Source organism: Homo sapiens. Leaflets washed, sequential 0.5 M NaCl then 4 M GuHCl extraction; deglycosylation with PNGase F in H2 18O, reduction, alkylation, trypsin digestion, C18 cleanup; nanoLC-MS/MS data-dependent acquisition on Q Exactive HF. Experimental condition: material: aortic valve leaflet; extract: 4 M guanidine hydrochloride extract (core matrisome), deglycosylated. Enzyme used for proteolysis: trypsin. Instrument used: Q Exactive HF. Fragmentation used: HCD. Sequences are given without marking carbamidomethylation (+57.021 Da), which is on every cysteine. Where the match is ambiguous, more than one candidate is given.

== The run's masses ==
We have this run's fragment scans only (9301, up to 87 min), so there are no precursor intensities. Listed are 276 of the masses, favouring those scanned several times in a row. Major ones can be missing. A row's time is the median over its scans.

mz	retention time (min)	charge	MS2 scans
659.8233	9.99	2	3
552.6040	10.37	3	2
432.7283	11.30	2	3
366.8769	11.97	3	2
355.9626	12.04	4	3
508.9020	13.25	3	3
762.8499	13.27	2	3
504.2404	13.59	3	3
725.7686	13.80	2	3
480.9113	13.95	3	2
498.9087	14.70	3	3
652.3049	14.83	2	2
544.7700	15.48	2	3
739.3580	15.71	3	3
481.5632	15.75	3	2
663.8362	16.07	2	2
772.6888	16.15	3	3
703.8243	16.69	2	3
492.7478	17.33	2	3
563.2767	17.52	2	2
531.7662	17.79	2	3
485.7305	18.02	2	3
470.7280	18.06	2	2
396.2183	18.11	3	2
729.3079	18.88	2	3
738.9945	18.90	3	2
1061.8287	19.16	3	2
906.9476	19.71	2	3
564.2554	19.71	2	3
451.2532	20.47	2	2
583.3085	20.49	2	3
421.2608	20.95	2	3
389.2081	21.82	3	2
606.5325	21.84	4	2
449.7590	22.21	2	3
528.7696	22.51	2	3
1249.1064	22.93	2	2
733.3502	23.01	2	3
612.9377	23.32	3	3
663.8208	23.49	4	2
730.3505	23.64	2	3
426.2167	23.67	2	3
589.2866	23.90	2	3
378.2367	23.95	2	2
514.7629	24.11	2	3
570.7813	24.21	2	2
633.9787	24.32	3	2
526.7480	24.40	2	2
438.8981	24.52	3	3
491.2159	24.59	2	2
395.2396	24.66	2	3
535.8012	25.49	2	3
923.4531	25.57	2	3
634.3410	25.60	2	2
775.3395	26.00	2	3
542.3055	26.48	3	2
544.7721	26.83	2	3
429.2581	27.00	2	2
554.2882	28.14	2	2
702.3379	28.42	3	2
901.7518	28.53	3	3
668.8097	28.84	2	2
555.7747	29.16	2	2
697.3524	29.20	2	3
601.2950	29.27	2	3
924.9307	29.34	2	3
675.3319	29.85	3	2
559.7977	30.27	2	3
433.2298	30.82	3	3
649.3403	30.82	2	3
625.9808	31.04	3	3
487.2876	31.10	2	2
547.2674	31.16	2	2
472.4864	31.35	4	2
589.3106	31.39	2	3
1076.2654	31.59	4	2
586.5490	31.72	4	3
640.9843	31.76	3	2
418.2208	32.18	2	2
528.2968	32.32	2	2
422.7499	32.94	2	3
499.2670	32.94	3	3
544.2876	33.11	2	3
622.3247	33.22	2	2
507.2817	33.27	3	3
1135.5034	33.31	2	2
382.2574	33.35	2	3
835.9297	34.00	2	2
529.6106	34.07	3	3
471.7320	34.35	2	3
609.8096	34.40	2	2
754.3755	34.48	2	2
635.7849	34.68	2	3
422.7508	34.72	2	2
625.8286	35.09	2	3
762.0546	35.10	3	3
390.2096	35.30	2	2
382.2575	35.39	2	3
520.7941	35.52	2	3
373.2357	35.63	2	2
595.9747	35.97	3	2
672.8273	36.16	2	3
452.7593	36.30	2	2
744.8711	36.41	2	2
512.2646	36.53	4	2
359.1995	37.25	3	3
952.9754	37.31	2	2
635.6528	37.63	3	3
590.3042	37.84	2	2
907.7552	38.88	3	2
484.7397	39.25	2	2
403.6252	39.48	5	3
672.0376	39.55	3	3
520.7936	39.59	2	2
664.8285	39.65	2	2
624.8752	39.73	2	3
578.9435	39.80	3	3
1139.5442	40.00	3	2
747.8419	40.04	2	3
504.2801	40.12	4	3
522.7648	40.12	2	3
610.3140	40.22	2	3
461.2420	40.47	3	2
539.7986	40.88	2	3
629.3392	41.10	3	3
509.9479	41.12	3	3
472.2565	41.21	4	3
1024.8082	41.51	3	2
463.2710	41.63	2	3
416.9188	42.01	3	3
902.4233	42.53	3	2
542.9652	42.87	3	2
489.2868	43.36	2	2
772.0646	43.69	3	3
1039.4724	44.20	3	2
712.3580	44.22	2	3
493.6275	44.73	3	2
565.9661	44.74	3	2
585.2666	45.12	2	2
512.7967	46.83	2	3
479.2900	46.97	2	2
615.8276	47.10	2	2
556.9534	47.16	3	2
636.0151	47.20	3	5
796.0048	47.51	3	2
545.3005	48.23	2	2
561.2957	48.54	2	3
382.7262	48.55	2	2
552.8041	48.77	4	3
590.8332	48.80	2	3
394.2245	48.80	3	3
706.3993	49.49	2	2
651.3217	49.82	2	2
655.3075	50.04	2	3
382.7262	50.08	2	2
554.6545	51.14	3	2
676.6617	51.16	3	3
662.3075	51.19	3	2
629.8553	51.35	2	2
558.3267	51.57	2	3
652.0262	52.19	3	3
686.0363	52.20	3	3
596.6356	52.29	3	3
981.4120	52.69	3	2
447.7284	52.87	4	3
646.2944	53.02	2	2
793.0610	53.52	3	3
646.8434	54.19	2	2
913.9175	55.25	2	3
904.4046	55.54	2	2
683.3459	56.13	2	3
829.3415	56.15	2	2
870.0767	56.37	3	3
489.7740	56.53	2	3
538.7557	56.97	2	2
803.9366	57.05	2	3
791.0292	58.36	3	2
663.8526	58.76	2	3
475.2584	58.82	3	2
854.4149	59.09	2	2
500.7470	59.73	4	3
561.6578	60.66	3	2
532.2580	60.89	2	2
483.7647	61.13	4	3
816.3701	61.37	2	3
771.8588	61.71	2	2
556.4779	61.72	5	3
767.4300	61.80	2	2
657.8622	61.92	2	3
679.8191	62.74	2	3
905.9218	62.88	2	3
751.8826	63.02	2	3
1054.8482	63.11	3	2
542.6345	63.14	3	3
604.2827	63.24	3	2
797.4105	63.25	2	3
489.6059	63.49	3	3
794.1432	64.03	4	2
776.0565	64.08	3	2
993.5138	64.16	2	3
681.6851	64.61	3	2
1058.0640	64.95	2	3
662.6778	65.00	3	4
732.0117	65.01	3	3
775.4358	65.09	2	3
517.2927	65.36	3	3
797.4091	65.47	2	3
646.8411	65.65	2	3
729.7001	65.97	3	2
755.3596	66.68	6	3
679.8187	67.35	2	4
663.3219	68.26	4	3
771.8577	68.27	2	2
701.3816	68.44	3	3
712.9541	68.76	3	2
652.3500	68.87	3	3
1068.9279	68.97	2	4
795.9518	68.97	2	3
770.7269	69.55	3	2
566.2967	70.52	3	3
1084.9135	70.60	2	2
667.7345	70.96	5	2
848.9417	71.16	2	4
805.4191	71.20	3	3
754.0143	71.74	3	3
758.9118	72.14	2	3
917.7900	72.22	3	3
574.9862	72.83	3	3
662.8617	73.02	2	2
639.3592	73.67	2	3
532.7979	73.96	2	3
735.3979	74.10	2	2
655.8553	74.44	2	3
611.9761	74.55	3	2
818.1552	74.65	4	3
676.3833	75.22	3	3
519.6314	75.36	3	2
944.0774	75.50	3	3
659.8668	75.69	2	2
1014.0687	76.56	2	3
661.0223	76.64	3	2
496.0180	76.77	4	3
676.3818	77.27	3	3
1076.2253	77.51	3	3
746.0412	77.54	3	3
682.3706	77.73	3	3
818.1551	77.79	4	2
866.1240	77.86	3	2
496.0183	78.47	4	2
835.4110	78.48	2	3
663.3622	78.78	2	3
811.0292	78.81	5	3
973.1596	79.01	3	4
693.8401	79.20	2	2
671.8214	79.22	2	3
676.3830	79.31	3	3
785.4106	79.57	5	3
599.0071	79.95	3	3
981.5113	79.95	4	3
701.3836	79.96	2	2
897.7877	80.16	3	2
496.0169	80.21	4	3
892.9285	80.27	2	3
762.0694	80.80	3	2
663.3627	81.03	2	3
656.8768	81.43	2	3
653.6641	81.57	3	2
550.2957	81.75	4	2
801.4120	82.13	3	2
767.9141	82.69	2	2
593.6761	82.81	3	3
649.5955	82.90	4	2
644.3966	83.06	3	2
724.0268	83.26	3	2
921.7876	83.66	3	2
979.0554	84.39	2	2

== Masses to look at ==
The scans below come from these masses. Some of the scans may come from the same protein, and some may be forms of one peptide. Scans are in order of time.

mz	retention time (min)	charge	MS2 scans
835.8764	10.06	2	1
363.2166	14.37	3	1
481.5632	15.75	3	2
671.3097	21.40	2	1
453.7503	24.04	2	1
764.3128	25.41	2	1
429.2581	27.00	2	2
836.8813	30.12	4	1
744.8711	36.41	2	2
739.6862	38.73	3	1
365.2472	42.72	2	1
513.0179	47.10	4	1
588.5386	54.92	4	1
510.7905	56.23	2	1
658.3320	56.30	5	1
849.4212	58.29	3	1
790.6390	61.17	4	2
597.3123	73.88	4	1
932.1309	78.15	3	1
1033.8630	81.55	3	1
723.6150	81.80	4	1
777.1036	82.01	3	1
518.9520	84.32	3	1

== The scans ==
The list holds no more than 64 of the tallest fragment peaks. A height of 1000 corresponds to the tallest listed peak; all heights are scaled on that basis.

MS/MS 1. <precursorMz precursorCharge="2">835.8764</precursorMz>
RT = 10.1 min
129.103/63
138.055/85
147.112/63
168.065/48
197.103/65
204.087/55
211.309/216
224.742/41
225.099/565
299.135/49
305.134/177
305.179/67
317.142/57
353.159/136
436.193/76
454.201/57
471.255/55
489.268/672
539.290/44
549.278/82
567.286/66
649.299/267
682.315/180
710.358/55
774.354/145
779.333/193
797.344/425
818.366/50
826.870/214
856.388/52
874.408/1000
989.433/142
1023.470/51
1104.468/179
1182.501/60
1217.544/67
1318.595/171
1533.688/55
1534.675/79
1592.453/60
Rank 1: HSQTIDDPQCPSGTK
Estimated probability: 99%
Protein: Collagen alpha-1(IV) chain (COL4A1, P02462)
Ions assigned: 129.103 y1-H2O; 147.112 y1; 197.103 a2; 225.099 b2; 305.179 y3; 353.159 b3; 436.193 b4-H2O; 454.201 b4; 471.255 y5-H2O; 489.268 y5; 539.290 a5; 549.278 b5-H2O; 567.286 b5; 649.299 y6; 682.315 b6; 779.333 b7-H2O; 797.344 b7; 826.870 prec-H2O++; 856.388 y8-H2O; 874.408 y8; 989.433 y9; 1104.468 y10; 1182.501 b10; 1217.544 y11; 1318.595 y12; 1533.688 y14

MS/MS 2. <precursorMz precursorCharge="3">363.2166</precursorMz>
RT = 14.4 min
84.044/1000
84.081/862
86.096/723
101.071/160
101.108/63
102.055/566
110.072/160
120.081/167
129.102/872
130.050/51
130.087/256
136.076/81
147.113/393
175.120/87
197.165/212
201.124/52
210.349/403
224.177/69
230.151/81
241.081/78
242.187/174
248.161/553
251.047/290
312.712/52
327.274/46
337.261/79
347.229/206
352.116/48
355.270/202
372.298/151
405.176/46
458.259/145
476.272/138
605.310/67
Rank 1: KLLQEEVTK
Estimated probability: 99%
Protein: Periostin (POSTN, Q15063)
Ions assigned: 84.044 imm(E-H2O); 84.081 imm(K-NH3); 86.096 imm(L/I); 101.071 imm(Q); 101.108 a1; 102.055 imm(E); 129.102 y1-H2O; 130.087 y1-NH3; 147.113 y1; 224.177 b2-H2O; 230.151 y2-H2O; 242.187 b2; 248.161 y2; 327.274 a3; 337.261 b3-H2O; 347.229 y3; 355.270 b3; 458.259 y4-H2O; 476.272 y4; 605.310 y5

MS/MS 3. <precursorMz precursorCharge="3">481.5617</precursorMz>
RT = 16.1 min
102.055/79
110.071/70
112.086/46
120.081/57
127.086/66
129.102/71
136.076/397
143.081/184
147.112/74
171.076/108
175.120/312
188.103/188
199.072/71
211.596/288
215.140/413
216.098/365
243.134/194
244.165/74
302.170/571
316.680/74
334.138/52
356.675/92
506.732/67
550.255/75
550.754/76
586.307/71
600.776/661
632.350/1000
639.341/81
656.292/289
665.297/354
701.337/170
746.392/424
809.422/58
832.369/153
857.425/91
Rank 1: IETSYMDGTNRR
Estimated probability: 99%
Protein: Nidogen-1 (NID1, P14543)
Ions assigned: 102.055 imm(E); 112.086 imm(R-NH3); 136.076 imm(Y); 175.120 y1; 188.103 internal TN-CO; 215.140 a2; 216.098 internal TN; 243.134 b2; 302.170 y5++; 506.732 y8++; 550.255 y9++; 550.754 y9++ isotope; 586.307 y5-NH3; 600.776 y10++; 656.292 y11-H2O++; 665.297 y11++; 701.337 y6-NH3; 832.369 y7-NH3

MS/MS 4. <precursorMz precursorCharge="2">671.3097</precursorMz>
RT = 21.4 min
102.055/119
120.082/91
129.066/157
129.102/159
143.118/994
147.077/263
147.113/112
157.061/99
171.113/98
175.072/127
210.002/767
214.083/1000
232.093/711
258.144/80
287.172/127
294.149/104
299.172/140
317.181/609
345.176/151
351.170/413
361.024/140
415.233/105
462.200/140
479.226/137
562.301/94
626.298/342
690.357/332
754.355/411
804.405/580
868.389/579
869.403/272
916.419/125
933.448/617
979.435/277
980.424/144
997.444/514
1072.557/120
Rank 1: SSGIENGAFQGM(ox)K
Estimated probability: 99%
Protein: Decorin (DCN, P07585)
Ions assigned: 102.055 imm(E); 120.082 imm(F); 129.066 internal GA; 129.102 y1-H2O; 143.118 internal GI-CO; 147.077 a2; 147.113 y1; 157.061 b2-H2O; 171.113 internal GI; 175.072 b2; 214.083 b3-H2O; 232.093 b3; 258.144 internal SGI; 287.172 y3-CH4SO; 294.149 y2; 317.181 a4; 345.176 b4; 351.170 y3; 415.233 y4-CH4SO; 462.200 y4-NH3; 479.226 y4; 562.301 y5-CH4SO; 626.298 y5; 690.357 y7-CH4SO; 754.355 y7; 804.405 y8-CH4SO; 933.448 y9-CH4SO; 979.435 y9-H2O; 980.424 y9-NH3; 997.444 y9

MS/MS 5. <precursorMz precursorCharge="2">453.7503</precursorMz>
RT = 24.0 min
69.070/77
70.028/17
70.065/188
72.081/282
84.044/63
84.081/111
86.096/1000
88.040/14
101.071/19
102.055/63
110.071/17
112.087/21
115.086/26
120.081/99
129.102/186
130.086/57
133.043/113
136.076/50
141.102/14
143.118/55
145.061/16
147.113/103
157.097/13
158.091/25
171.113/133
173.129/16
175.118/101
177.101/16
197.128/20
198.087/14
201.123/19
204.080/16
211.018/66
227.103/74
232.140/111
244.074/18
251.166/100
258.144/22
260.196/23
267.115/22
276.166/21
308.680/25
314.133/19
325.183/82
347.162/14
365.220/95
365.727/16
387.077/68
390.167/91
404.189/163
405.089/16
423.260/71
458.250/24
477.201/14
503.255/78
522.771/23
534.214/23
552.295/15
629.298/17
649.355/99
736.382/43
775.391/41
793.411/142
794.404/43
Rank 1: IGSPEYIK
Estimated probability: 99%
Protein: EGF-like repeat and discoidin I-like domain-containing protein 3 (EDIL3, O43854)
Ions assigned: 70.065 imm(P); 84.044 imm(E-H2O); 84.081 imm(K-NH3); 86.096 imm(L/I); 102.055 imm(E); 129.102 y1-H2O; 130.086 y1-NH3; 136.076 imm(Y); 143.118 a2; 145.061 internal GS; 147.113 y1; 171.113 b2; 227.103 internal PE; 258.144 b3; 260.196 y2; 314.133 internal SPE; 325.183 y5++; 390.167 internal PEY; 423.260 y3; 477.201 internal SPEY; 552.295 y4; 629.298 b6-H2O; 649.355 y5; 736.382 y6; 775.391 y7-H2O; 793.411 y7

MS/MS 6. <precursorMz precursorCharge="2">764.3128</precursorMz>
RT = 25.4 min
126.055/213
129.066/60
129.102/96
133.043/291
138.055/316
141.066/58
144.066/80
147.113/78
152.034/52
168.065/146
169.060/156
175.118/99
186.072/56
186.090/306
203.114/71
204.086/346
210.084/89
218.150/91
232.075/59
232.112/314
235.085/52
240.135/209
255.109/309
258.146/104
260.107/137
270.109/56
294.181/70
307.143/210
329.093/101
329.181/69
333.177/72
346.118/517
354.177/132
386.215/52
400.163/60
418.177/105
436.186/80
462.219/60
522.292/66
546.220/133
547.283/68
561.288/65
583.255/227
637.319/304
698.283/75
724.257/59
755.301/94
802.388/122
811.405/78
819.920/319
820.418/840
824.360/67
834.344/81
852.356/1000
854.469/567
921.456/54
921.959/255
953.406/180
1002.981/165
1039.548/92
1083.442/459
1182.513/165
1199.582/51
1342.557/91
Rank 1: none found

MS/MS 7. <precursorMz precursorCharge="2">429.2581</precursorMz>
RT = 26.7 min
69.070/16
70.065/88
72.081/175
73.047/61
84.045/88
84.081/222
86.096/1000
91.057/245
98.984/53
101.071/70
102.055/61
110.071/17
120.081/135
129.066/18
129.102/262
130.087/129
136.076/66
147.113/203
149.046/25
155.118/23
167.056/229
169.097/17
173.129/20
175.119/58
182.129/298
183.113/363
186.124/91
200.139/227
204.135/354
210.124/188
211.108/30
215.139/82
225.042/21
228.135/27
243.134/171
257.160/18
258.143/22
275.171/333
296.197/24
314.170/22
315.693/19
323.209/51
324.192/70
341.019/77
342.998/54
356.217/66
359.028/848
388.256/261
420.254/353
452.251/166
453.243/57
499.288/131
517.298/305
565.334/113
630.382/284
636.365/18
Rank 1: QVIELAGK
Estimated probability: 99%
Protein: Periostin (POSTN, Q15063)
Ions assigned: 72.081 imm(V); 84.045 imm(E-H2O); 84.081 imm(K-NH3); 86.096 imm(L/I); 101.071 a1; 102.055 imm(E); 129.066 internal AG; 129.102 y1-H2O; 130.087 y1-NH3; 147.113 y1; 186.124 y2-H2O; 200.139 a2; 204.135 y2; 210.124 b2-H2O; 211.108 b2-NH3; 215.139 internal IE-CO; 228.135 b2; 243.134 internal IE; 257.160 y3-H2O; 258.143 y3-NH3; 275.171 y3; 314.170 internal ELA; 315.693 y6++; 323.209 b3-H2O; 324.192 b3-NH3; 356.217 internal IEL; 388.256 y4; 420.254 prec-H2O++; 452.251 b4-H2O; 499.288 y5-H2O; 517.298 y5; 565.334 b5-H2O; 630.382 y6

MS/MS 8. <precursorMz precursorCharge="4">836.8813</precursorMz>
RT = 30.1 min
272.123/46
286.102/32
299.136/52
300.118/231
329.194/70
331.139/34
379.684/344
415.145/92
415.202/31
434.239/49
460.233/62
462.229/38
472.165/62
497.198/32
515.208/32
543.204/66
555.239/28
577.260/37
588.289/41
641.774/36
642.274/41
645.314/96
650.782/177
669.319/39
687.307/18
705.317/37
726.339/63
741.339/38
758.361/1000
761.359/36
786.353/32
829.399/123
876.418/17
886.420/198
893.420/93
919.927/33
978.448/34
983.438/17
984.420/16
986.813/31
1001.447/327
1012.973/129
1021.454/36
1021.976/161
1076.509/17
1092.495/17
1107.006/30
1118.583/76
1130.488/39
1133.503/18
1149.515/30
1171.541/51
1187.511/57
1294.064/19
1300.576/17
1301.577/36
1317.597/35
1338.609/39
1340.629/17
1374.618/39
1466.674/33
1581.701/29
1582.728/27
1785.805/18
Rank 1: unassigned

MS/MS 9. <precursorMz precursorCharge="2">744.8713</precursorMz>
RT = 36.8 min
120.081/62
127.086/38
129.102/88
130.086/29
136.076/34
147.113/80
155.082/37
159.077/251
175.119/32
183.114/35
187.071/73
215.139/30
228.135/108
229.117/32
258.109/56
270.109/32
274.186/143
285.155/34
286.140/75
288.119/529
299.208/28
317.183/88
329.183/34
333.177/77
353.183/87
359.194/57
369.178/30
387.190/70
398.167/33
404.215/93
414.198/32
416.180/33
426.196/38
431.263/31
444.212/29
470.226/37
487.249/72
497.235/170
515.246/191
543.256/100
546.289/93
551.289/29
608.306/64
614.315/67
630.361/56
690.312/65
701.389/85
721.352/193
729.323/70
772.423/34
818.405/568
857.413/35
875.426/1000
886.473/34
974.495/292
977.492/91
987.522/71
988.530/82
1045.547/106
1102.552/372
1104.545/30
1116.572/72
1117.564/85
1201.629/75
Rank 1: QEEKVWRQEEK
Estimated probability: 85%
Protein: Golgin subfamily A member 6-like protein 1 (GOLGA6L1, Q8N7Z2) (or a close relative)
Ions assigned: 129.102 y1-H2O; 130.086 y1-NH3; 147.113 y1; 258.109 b2; 387.190 y3-H2O; 487.249 a4; 497.235 b4-H2O; 515.246 b4; 543.256 internal RQEE; 614.315 b5; 875.426 y6; 974.495 y7

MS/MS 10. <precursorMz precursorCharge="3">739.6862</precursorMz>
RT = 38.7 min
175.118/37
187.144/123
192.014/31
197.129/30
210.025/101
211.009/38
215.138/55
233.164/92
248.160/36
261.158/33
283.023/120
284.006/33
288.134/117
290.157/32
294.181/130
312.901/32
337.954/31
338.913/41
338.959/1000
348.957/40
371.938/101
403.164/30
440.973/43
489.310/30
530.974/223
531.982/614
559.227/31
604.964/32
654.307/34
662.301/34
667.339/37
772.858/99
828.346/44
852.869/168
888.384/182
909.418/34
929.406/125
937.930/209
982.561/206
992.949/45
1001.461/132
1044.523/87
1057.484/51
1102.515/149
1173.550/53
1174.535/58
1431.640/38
Rank 1: LTQGICLEQN(deam)KTSSCAEFK isolated at M+2
Estimated probability: 50%
Runners-up: LTQGICLEQ(deam)NKTSSCAEFK isolated at M+2, probability 15%; LTQ(deam)GICLEQNKTSSCAEFK isolated at M+2, probability 15%; LTQGICLEQNKTSSCAEFK isolated at M+3, probability 5%
Protein: Hematopoietic progenitor cell antigen CD34 (CD34, P28906)
Ions assigned for the leading candidate: 187.144 a2; 197.129 b2-H2O; 215.138 b2; 294.181 y2; 772.858 b14-NH3++; 828.346 y7; 852.869 b15-NH3++; 888.384 b16-NH3++; 929.406 y8; 1057.484 y9

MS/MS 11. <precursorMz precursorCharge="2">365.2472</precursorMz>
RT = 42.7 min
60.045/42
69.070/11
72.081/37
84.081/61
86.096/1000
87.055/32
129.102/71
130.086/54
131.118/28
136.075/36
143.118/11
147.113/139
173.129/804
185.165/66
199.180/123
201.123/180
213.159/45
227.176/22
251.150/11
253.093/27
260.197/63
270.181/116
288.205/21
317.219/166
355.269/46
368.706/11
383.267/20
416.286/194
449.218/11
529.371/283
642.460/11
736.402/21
Rank 1: SLIVGLK
Estimated probability: 99%
Protein: Protein-glutamine gamma-glutamyltransferase 2 (TGM2, P21980)
Ions assigned: 60.045 a1; 72.081 imm(V); 84.081 imm(K-NH3); 86.096 imm(L/I); 129.102 y1-H2O; 130.086 y1-NH3; 147.113 y1; 173.129 a2; 185.165 internal IV-CO; 199.180 internal LI-CO; 201.123 b2; 213.159 internal IV; 227.176 internal LI; 260.197 y2; 270.181 internal IVG; 317.219 y3; 383.267 internal LIVG; 416.286 y4; 529.371 y5; 642.460 y6

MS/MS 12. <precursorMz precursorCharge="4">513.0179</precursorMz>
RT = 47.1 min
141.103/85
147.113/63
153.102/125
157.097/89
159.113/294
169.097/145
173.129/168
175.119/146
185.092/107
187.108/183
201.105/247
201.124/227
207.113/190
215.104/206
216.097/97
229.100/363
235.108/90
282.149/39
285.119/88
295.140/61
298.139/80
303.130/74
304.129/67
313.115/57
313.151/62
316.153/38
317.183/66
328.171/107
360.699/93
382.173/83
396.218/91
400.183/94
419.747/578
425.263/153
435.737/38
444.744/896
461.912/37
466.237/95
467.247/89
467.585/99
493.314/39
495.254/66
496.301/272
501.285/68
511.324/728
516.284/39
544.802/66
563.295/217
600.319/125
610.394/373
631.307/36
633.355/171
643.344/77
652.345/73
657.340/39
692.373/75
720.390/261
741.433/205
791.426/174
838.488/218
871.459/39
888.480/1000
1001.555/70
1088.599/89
Rank 1: VDLSFSPSQSLPASHAHLR
Estimated probability: 99%
Protein: Alpha-2-macroglobulin (A2M, P01023)
Ions assigned: 141.103 internal PA-CO; 157.097 internal SP-CO; 169.097 internal PA; 173.129 internal LS-CO; 175.119 y1; 185.092 internal SP; 187.108 a2; 201.124 internal LS; 207.113 internal SF-CO; 215.104 b2; 216.097 internal SQ; 235.108 internal SF; 285.119 internal SQS-H2O; 295.140 internal PSQ-H2O; 298.139 internal DLS-H2O; 303.130 internal SQS; 313.151 internal PSQ; 316.153 internal DLS; 317.183 y5++; 360.699 y6++; 396.218 y7++; 400.183 internal SPSQ; 425.263 y3; 435.737 y8-H2O++; 444.744 y8++; 467.585 y13+++; 496.301 y4; 501.285 y9++; 544.802 y10++; 600.319 y11-NH3++; 631.307 b6-H2O; 633.355 y5; 643.344 y12-H2O++; 652.345 y12++; 720.390 y6; 791.426 y7; 871.459 y8-NH3; 888.480 y8; 1001.555 y9; 1088.599 y10
Likely interfering peptide: SVPMVPPGIK (2+), giving 147.113 y1; 511.324 y5; 610.394 y6; 741.433 y7; 838.488 y8

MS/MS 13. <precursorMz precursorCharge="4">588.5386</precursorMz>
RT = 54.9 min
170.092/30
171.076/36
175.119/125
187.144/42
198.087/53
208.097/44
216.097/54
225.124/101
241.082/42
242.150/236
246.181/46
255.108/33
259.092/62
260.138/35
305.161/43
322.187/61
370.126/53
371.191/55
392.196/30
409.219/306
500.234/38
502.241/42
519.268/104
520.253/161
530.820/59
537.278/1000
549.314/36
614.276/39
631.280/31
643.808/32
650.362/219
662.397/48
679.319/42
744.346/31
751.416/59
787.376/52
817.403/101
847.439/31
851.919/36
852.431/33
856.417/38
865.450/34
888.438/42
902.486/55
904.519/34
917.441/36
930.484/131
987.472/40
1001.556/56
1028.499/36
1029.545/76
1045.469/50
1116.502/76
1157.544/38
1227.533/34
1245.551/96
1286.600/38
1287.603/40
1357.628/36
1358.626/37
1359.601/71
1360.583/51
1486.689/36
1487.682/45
Rank 1: LQEEMLQREEAENTLQSFR
Estimated probability: 99%
Protein: Vimentin (VIM, P08670)
Ions assigned: 175.119 y1; 198.087 internal NT-H2O; 216.097 internal NT; 225.124 b2-NH3; 241.082 internal EE-H2O; 242.150 b2; 259.092 internal EE; 260.138 y4-H2O++; 305.161 y2-NH3; 322.187 y2; 371.191 b3; 392.196 y3-NH3; 409.219 y3; 500.234 b4; 519.268 y4-H2O; 520.253 y4-NH3; 537.278 y4; 631.280 b5; 643.808 b10++; 650.362 y5; 679.319 b11++; 744.346 b6; 751.416 y6; 847.439 y7-H2O; 851.919 y14-H2O++; 852.431 y14-NH3++; 865.450 y7; 917.441 y15-H2O++; 1028.499 b8; 1157.544 b9; 1286.600 b10; 1287.603 b10 isotope; 1357.628 b11; 1358.626 b11 isotope; 1486.689 b12; 1487.682 b12 isotope

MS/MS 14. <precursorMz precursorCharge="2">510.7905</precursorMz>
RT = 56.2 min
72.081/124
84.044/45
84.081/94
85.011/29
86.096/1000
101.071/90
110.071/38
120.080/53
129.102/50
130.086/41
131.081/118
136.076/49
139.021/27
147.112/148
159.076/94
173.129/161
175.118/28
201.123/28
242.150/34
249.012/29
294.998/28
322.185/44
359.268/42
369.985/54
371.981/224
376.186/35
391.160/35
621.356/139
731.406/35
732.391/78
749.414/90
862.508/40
Rank 1: ASLQFDLVK
Estimated probability: 99%
Protein: Complement C1q tumor necrosis factor-related protein 5 (C1QTNF5, Q9BXJ0)
Ions assigned: 72.081 imm(V); 84.044 imm(Q-NH3); 84.081 imm(K-NH3); 86.096 imm(L/I); 101.071 imm(Q); 120.080 imm(F); 129.102 y1-H2O; 130.086 y1-NH3; 131.081 a2; 147.112 y1; 159.076 b2; 173.129 internal SL-CO; 201.123 internal SL; 242.150 internal LQ; 359.268 y3; 376.186 internal FDL; 391.160 internal QFD; 621.356 y5; 731.406 y6-H2O; 732.391 y6-NH3; 749.414 y6; 862.508 y7

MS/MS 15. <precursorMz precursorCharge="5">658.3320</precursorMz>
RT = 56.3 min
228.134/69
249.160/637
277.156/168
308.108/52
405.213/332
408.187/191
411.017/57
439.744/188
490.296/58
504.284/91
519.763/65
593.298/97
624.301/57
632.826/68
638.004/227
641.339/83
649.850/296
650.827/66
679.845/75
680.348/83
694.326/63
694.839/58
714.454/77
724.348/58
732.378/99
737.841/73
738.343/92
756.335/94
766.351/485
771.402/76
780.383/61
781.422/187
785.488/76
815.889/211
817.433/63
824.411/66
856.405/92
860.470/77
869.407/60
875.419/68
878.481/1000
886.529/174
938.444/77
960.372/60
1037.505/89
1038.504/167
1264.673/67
Rank 1: YIQVVYLHNNNISVVGSSDFCPPGHNTKK
Estimated probability: 90%
Protein: Decorin (DCN, P07585)
Ions assigned: 228.134 internal QV; 249.160 a2; 277.156 b2; 308.108 internal FC; 405.213 b3; 439.744 y8++; 490.296 y4; 504.284 b4; 519.763 y9++; 593.298 y10++; 679.845 b11++; 680.348 b11++ isotope; 694.326 y12++; 737.841 y13++; 738.343 y13++ isotope; 766.351 y14++; 771.402 b13-NH3++; 781.422 y7; 815.889 y15++; 856.405 y16-H2O++; 860.470 y8-H2O; 878.481 y8; 1038.504 y9

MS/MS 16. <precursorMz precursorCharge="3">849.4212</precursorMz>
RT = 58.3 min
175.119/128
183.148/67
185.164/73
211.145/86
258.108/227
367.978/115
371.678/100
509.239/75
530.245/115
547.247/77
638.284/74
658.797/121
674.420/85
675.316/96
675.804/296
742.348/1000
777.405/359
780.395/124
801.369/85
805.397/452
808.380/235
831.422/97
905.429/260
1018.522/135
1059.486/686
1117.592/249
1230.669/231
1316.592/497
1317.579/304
Rank 1: IVPLP(ox)GPP(ox)GAEGLP(ox)GSP(ox)GFP(ox)GPQGDR
Estimated probability: 30%
Protein: Collagen alpha-1(IV) chain (COL4A1, P02462), if the peptide is right
Ions assigned: 175.119 y1; 183.148 internal PL-CO; 185.164 a2; 211.145 internal PL; 258.108 internal GAE; 371.678 y7++; 509.239 internal P(ox)GPP(ox)GA; 530.245 y10++; 658.797 y13++; 742.348 y7; 808.380 y16++; 1059.486 y10; 1117.592 b12; 1230.669 b13; 1316.592 y13

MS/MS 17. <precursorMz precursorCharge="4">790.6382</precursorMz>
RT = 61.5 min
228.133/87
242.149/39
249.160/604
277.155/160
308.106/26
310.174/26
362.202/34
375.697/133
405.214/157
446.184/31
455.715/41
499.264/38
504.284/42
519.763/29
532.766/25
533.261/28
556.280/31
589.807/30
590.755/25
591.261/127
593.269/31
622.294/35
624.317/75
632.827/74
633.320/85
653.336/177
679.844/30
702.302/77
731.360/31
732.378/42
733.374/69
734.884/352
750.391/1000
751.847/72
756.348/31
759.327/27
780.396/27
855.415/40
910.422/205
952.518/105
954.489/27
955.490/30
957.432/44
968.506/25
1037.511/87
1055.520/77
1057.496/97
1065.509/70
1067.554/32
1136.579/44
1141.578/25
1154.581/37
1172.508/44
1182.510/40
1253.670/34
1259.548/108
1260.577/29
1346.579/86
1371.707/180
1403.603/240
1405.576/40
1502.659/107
Against scan 15, the neutral mass is about 128.10 Da lighter. Recurring here: scan 15's b2, b3, b4 and b11++. Shifted by that mass, divided by the ion's charge: that scan's y4 to 362.202 (y3 here), y7 to 653.336 (y6 here), y8 to 750.391 (y7 here), y8++ to 375.697 (y7++ here), y9 to 910.422 (y8 here).
Rank 1: YIQVVYLHNNNISVVGSSDFCPPGHNTK
Estimated probability: 99%
Protein: Decorin (DCN, P07585)
Ions assigned: 228.133 internal QV; 242.149 internal IQ; 249.160 a2; 277.155 b2; 308.106 internal FC; 362.202 y3; 375.697 y7++; 405.214 b3; 455.715 y8++; 499.264 y4; 504.284 b4; 556.280 y5; 653.336 y6; 679.844 b11++; 702.302 y13++; 732.378 y7-H2O; 733.374 y7-NH3; 750.391 y7; 751.847 y14++; 910.422 y8; 1057.496 y9; 1172.508 y10; 1259.548 y11; 1346.579 y12; 1403.603 y13; 1502.659 y14

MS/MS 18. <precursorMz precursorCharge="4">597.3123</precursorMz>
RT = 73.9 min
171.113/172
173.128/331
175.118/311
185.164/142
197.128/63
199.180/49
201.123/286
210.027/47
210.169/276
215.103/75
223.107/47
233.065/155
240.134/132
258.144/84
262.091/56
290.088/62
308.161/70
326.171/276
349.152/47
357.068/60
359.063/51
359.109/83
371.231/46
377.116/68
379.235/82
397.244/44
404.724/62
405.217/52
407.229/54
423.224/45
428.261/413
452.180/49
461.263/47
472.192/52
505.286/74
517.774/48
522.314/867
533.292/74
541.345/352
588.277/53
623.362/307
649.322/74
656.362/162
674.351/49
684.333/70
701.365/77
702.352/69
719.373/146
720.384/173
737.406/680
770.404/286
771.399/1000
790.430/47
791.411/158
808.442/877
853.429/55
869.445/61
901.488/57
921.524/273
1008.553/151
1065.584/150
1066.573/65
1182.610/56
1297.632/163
Rank 1: LGLSFNSISAVDN(deam)GSLANTPHLR isolated at M+2
Estimated probability: 85%
Protein: Decorin (DCN, P07585)
Ions assigned: 171.113 b2; 173.128 internal LS-CO; 175.118 y1; 201.123 internal LS; 215.103 internal VD; 240.134 internal GLS-H2O; 258.144 internal GLS; 349.152 internal SFN; 371.231 b4; 404.724 y7++; 461.263 y8++; 505.286 y4-NH3; 522.314 y4; 533.292 y10++; 623.362 y5; 701.365 b7-H2O; 702.352 b7-NH3; 719.373 b7; 720.384 y6-NH3; 737.406 y6; 790.430 y7-H2O; 791.411 y7-NH3; 808.442 y7; 901.488 b9-H2O; 921.524 y8; 1008.553 y9; 1065.584 y10

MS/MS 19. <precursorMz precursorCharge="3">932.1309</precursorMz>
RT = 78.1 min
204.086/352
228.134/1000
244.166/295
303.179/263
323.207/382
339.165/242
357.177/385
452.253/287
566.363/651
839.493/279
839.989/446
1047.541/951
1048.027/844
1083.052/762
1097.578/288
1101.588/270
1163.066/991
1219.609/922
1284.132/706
Rank 1: VQELCAGALQLLGYRPVYSEDEQR
Estimated probability: 90%
Protein: Carbohydrate sulfotransferase 6 (CHST6, Q9GZX3)
Ions assigned: 228.134 b2; 303.179 y2; 339.165 b3-H2O; 357.177 b3; 452.253 b4-H2O; 1047.541 y18++; 1083.052 y19++; 1163.066 y20++; 1219.609 y21++; 1284.132 y22++

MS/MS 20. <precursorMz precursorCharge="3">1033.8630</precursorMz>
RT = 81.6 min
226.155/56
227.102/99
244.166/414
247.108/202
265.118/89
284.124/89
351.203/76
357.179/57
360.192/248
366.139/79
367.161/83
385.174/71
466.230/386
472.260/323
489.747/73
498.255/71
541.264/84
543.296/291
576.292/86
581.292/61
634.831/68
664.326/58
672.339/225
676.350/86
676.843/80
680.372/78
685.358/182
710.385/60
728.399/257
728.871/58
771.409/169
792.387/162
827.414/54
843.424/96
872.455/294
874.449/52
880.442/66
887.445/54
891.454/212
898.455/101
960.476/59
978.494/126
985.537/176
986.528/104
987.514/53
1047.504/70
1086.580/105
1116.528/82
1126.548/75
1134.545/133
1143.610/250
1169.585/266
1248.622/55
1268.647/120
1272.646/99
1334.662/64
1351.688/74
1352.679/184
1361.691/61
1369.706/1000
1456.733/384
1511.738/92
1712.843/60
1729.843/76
Rank 1: YTLPPGVDPTQVSSSLSPEGTLTVEAPMPK isolated at M+1
Estimated probability: 90%
Protein: Heat shock protein beta-1 (HSPB1, P04792)
Ions assigned: 226.155 y2-H2O; 227.102 internal PE; 244.166 y2; 247.108 b2-H2O; 265.118 b2; 284.124 internal PEG; 351.203 internal PPGV; 360.192 b3-H2O; 385.174 internal PEGT; 466.230 internal PPGVD; 472.260 y4; 498.255 internal PEGTL; 543.296 y5; 672.339 y6; 676.350 y13-H2O++; 676.843 y13-NH3++; 685.358 y13++; 710.385 b7-H2O; 728.399 b7; 728.871 y14++; 771.409 y7; 843.424 b8; 872.455 y8; 985.537 y9; 1086.580 y10; 1143.610 y11; 1169.585 b11; 1268.647 b12; 1272.646 y12; 1351.688 y13-H2O; 1352.679 y13-NH3; 1369.706 y13; 1456.733 y14; 1511.738 b15-H2O; 1712.843 b17-NH3

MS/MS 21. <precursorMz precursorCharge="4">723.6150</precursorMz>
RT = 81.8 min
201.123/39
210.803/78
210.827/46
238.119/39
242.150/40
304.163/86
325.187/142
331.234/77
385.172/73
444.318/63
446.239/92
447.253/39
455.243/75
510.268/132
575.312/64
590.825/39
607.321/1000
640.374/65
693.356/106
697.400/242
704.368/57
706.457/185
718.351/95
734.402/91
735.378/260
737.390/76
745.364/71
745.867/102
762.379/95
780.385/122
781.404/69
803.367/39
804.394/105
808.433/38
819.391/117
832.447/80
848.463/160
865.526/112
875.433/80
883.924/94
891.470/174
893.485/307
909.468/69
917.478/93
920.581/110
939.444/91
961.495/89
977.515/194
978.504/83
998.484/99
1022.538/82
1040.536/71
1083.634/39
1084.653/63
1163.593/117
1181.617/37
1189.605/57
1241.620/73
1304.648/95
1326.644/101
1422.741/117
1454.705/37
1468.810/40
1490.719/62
Rank 1: KASYSGVSLFSNPVQYWEIQPSTFR
Estimated probability: 99%
Protein: Decorin (DCN, P07585)
Ions assigned: 201.123 internal SL; 242.150 internal IQ; 304.163 y5++; 325.187 internal PVQ; 510.268 y4; 607.321 y5; 693.356 b7; 718.351 y6-NH3; 735.378 y6; 762.379 b8-H2O; 780.385 b8; 803.367 internal PVQYWE; 848.463 y7; 893.485 b9; 977.515 y8; 1022.538 b10-H2O; 1040.536 b10; 1163.593 y9; 1241.620 b12; 1326.644 y10; 1454.705 y11
Likely interfering peptide: LREQLGPVTQEFWDNLEKETEGLR (4+), giving 575.312 y5; 640.374 b5; 697.400 b6; 832.447 y7; 961.495 y8

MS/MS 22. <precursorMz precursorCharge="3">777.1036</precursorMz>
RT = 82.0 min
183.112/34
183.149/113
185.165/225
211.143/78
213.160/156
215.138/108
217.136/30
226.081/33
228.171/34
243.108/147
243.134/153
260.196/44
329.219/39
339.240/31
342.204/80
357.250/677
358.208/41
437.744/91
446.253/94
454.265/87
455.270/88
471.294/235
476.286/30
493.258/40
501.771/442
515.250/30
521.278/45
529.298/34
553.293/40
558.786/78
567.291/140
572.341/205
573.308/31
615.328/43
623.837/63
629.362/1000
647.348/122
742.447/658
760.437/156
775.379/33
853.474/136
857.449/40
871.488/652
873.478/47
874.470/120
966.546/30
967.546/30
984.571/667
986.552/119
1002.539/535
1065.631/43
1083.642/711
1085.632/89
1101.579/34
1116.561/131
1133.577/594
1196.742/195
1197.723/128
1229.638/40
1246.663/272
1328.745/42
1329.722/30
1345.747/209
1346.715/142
Rank 1: KVTFNGLNQMIVIELGTNPLK
Estimated probability: 99%
Protein: Decorin (DCN, P07585)
Ions assigned: 185.165 internal IV-CO; 211.143 b2-NH3; 213.160 internal IV; 215.138 internal IE-CO; 228.171 b2; 243.108 internal NQ; 243.134 internal IE; 260.196 y2; 329.219 b3; 339.240 y3-H2O; 342.204 internal VIE; 357.250 y3; 437.744 b8++; 454.265 y4-NH3; 471.294 y4; 476.286 b4; 493.258 b9-NH3++; 501.771 b9++; 558.786 b10-NH3++; 567.291 b10++; 572.341 y5; 573.308 b5-NH3; 615.328 b11-NH3++; 623.837 b11++; 629.362 y6; 647.348 b6; 742.447 y7; 760.437 b7; 853.474 y8-H2O; 857.449 b8-NH3; 871.488 y8; 874.470 b8; 967.546 y9-NH3; 984.571 y9; 1002.539 b9; 1065.631 y10-H2O; 1083.642 y10; 1116.561 b10-NH3; 1133.577 b10; 1229.638 b11-NH3; 1246.663 b11

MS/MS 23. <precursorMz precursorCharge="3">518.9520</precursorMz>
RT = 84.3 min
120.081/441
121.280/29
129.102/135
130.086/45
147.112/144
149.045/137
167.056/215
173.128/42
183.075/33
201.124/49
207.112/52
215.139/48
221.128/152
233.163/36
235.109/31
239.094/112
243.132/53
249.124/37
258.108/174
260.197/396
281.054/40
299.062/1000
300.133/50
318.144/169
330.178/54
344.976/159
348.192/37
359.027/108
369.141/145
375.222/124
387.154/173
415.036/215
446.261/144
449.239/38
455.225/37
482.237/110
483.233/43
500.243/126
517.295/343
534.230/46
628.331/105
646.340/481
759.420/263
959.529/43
Rank 1: FSTFLSLLEAADLK
Estimated probability: 99%
Protein: Periostin (POSTN, Q15063)
Ions assigned: 120.081 imm(F); 129.102 y1-H2O; 130.086 y1-NH3; 147.112 y1; 173.128 internal LS-CO; 201.124 internal LS; 207.112 a2; 215.139 internal LE-CO; 221.128 internal TF-CO; 235.109 b2; 243.132 internal LE; 249.124 internal TF; 258.108 internal AAD; 260.197 y2; 318.144 b3-H2O; 330.178 internal FLS-H2O; 348.192 internal FLS; 375.222 y3; 387.154 internal EAAD; 446.261 y4; 449.239 internal STFL; 455.225 a4; 483.233 b4; 517.295 y5; 628.331 y6-H2O; 646.340 y6; 759.420 y7; 959.529 y9

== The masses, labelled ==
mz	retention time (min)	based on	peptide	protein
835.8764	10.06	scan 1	HSQTIDDPQCPSGTK	COL4A1
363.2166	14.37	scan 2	KLLQEEVTK	POSTN
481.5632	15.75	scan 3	IETSYMDGTNRR	NID1
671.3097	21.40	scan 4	SSGIENGAFQGM(ox)K	DCN
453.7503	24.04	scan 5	IGSPEYIK	EDIL3
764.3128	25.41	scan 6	no label	-
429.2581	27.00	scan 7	QVIELAGK	POSTN
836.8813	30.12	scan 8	no label	-
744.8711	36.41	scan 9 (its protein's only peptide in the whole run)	QEEKVWRQEEK	GOLGA6L1 (or a close relative) (rests on one peptide)
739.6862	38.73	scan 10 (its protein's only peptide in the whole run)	LTQGICLEQN(deam)KTSSCAEFK isolated at M+2 (uncertain)	CD34 (rests on one peptide)
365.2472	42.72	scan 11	SLIVGLK	TGM2
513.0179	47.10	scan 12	VDLSFSPSQSLPASHAHLR	A2M
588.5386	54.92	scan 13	LQEEMLQREEAENTLQSFR	VIM
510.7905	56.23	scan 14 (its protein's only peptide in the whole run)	ASLQFDLVK	C1QTNF5 (rests on one peptide)
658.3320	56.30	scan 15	YIQVVYLHNNNISVVGSSDFCPPGHNTKK	DCN
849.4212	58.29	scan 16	IVPLP(ox)GPP(ox)GAEGLP(ox)GSP(ox)GFP(ox)GPQGDR (only a guess)	COL4A1, if the peptide is right
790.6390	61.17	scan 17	YIQVVYLHNNNISVVGSSDFCPPGHNTK	DCN
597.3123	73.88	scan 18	LGLSFNSISAVDN(deam)GSLANTPHLR isolated at M+2	DCN
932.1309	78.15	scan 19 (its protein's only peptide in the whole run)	VQELCAGALQLLGYRPVYSEDEQR	CHST6 (rests on one peptide)
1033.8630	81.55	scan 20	YTLPPGVDPTQVSSSLSPEGTLTVEAPMPK isolated at M+1	HSPB1
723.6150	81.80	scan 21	KASYSGVSLFSNPVQYWEIQPSTFR	DCN
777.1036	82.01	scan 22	KVTFNGLNQMIVIELGTNPLK	DCN
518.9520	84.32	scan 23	FSTFLSLLEAADLK	POSTN

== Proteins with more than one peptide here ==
- Scans 2, 7 and 23: 3 peptides of Periostin (POSTN, Q15063). These scans cover residues 372-379, 509-522 and 778-786 of its 836 residues.
- Scans 4, 15, 17, 18, 21 and 22: 6 peptides of Decorin (DCN, P07585). These scans cover residues 167-200, 250-272 and 293-345 of its 359 residues.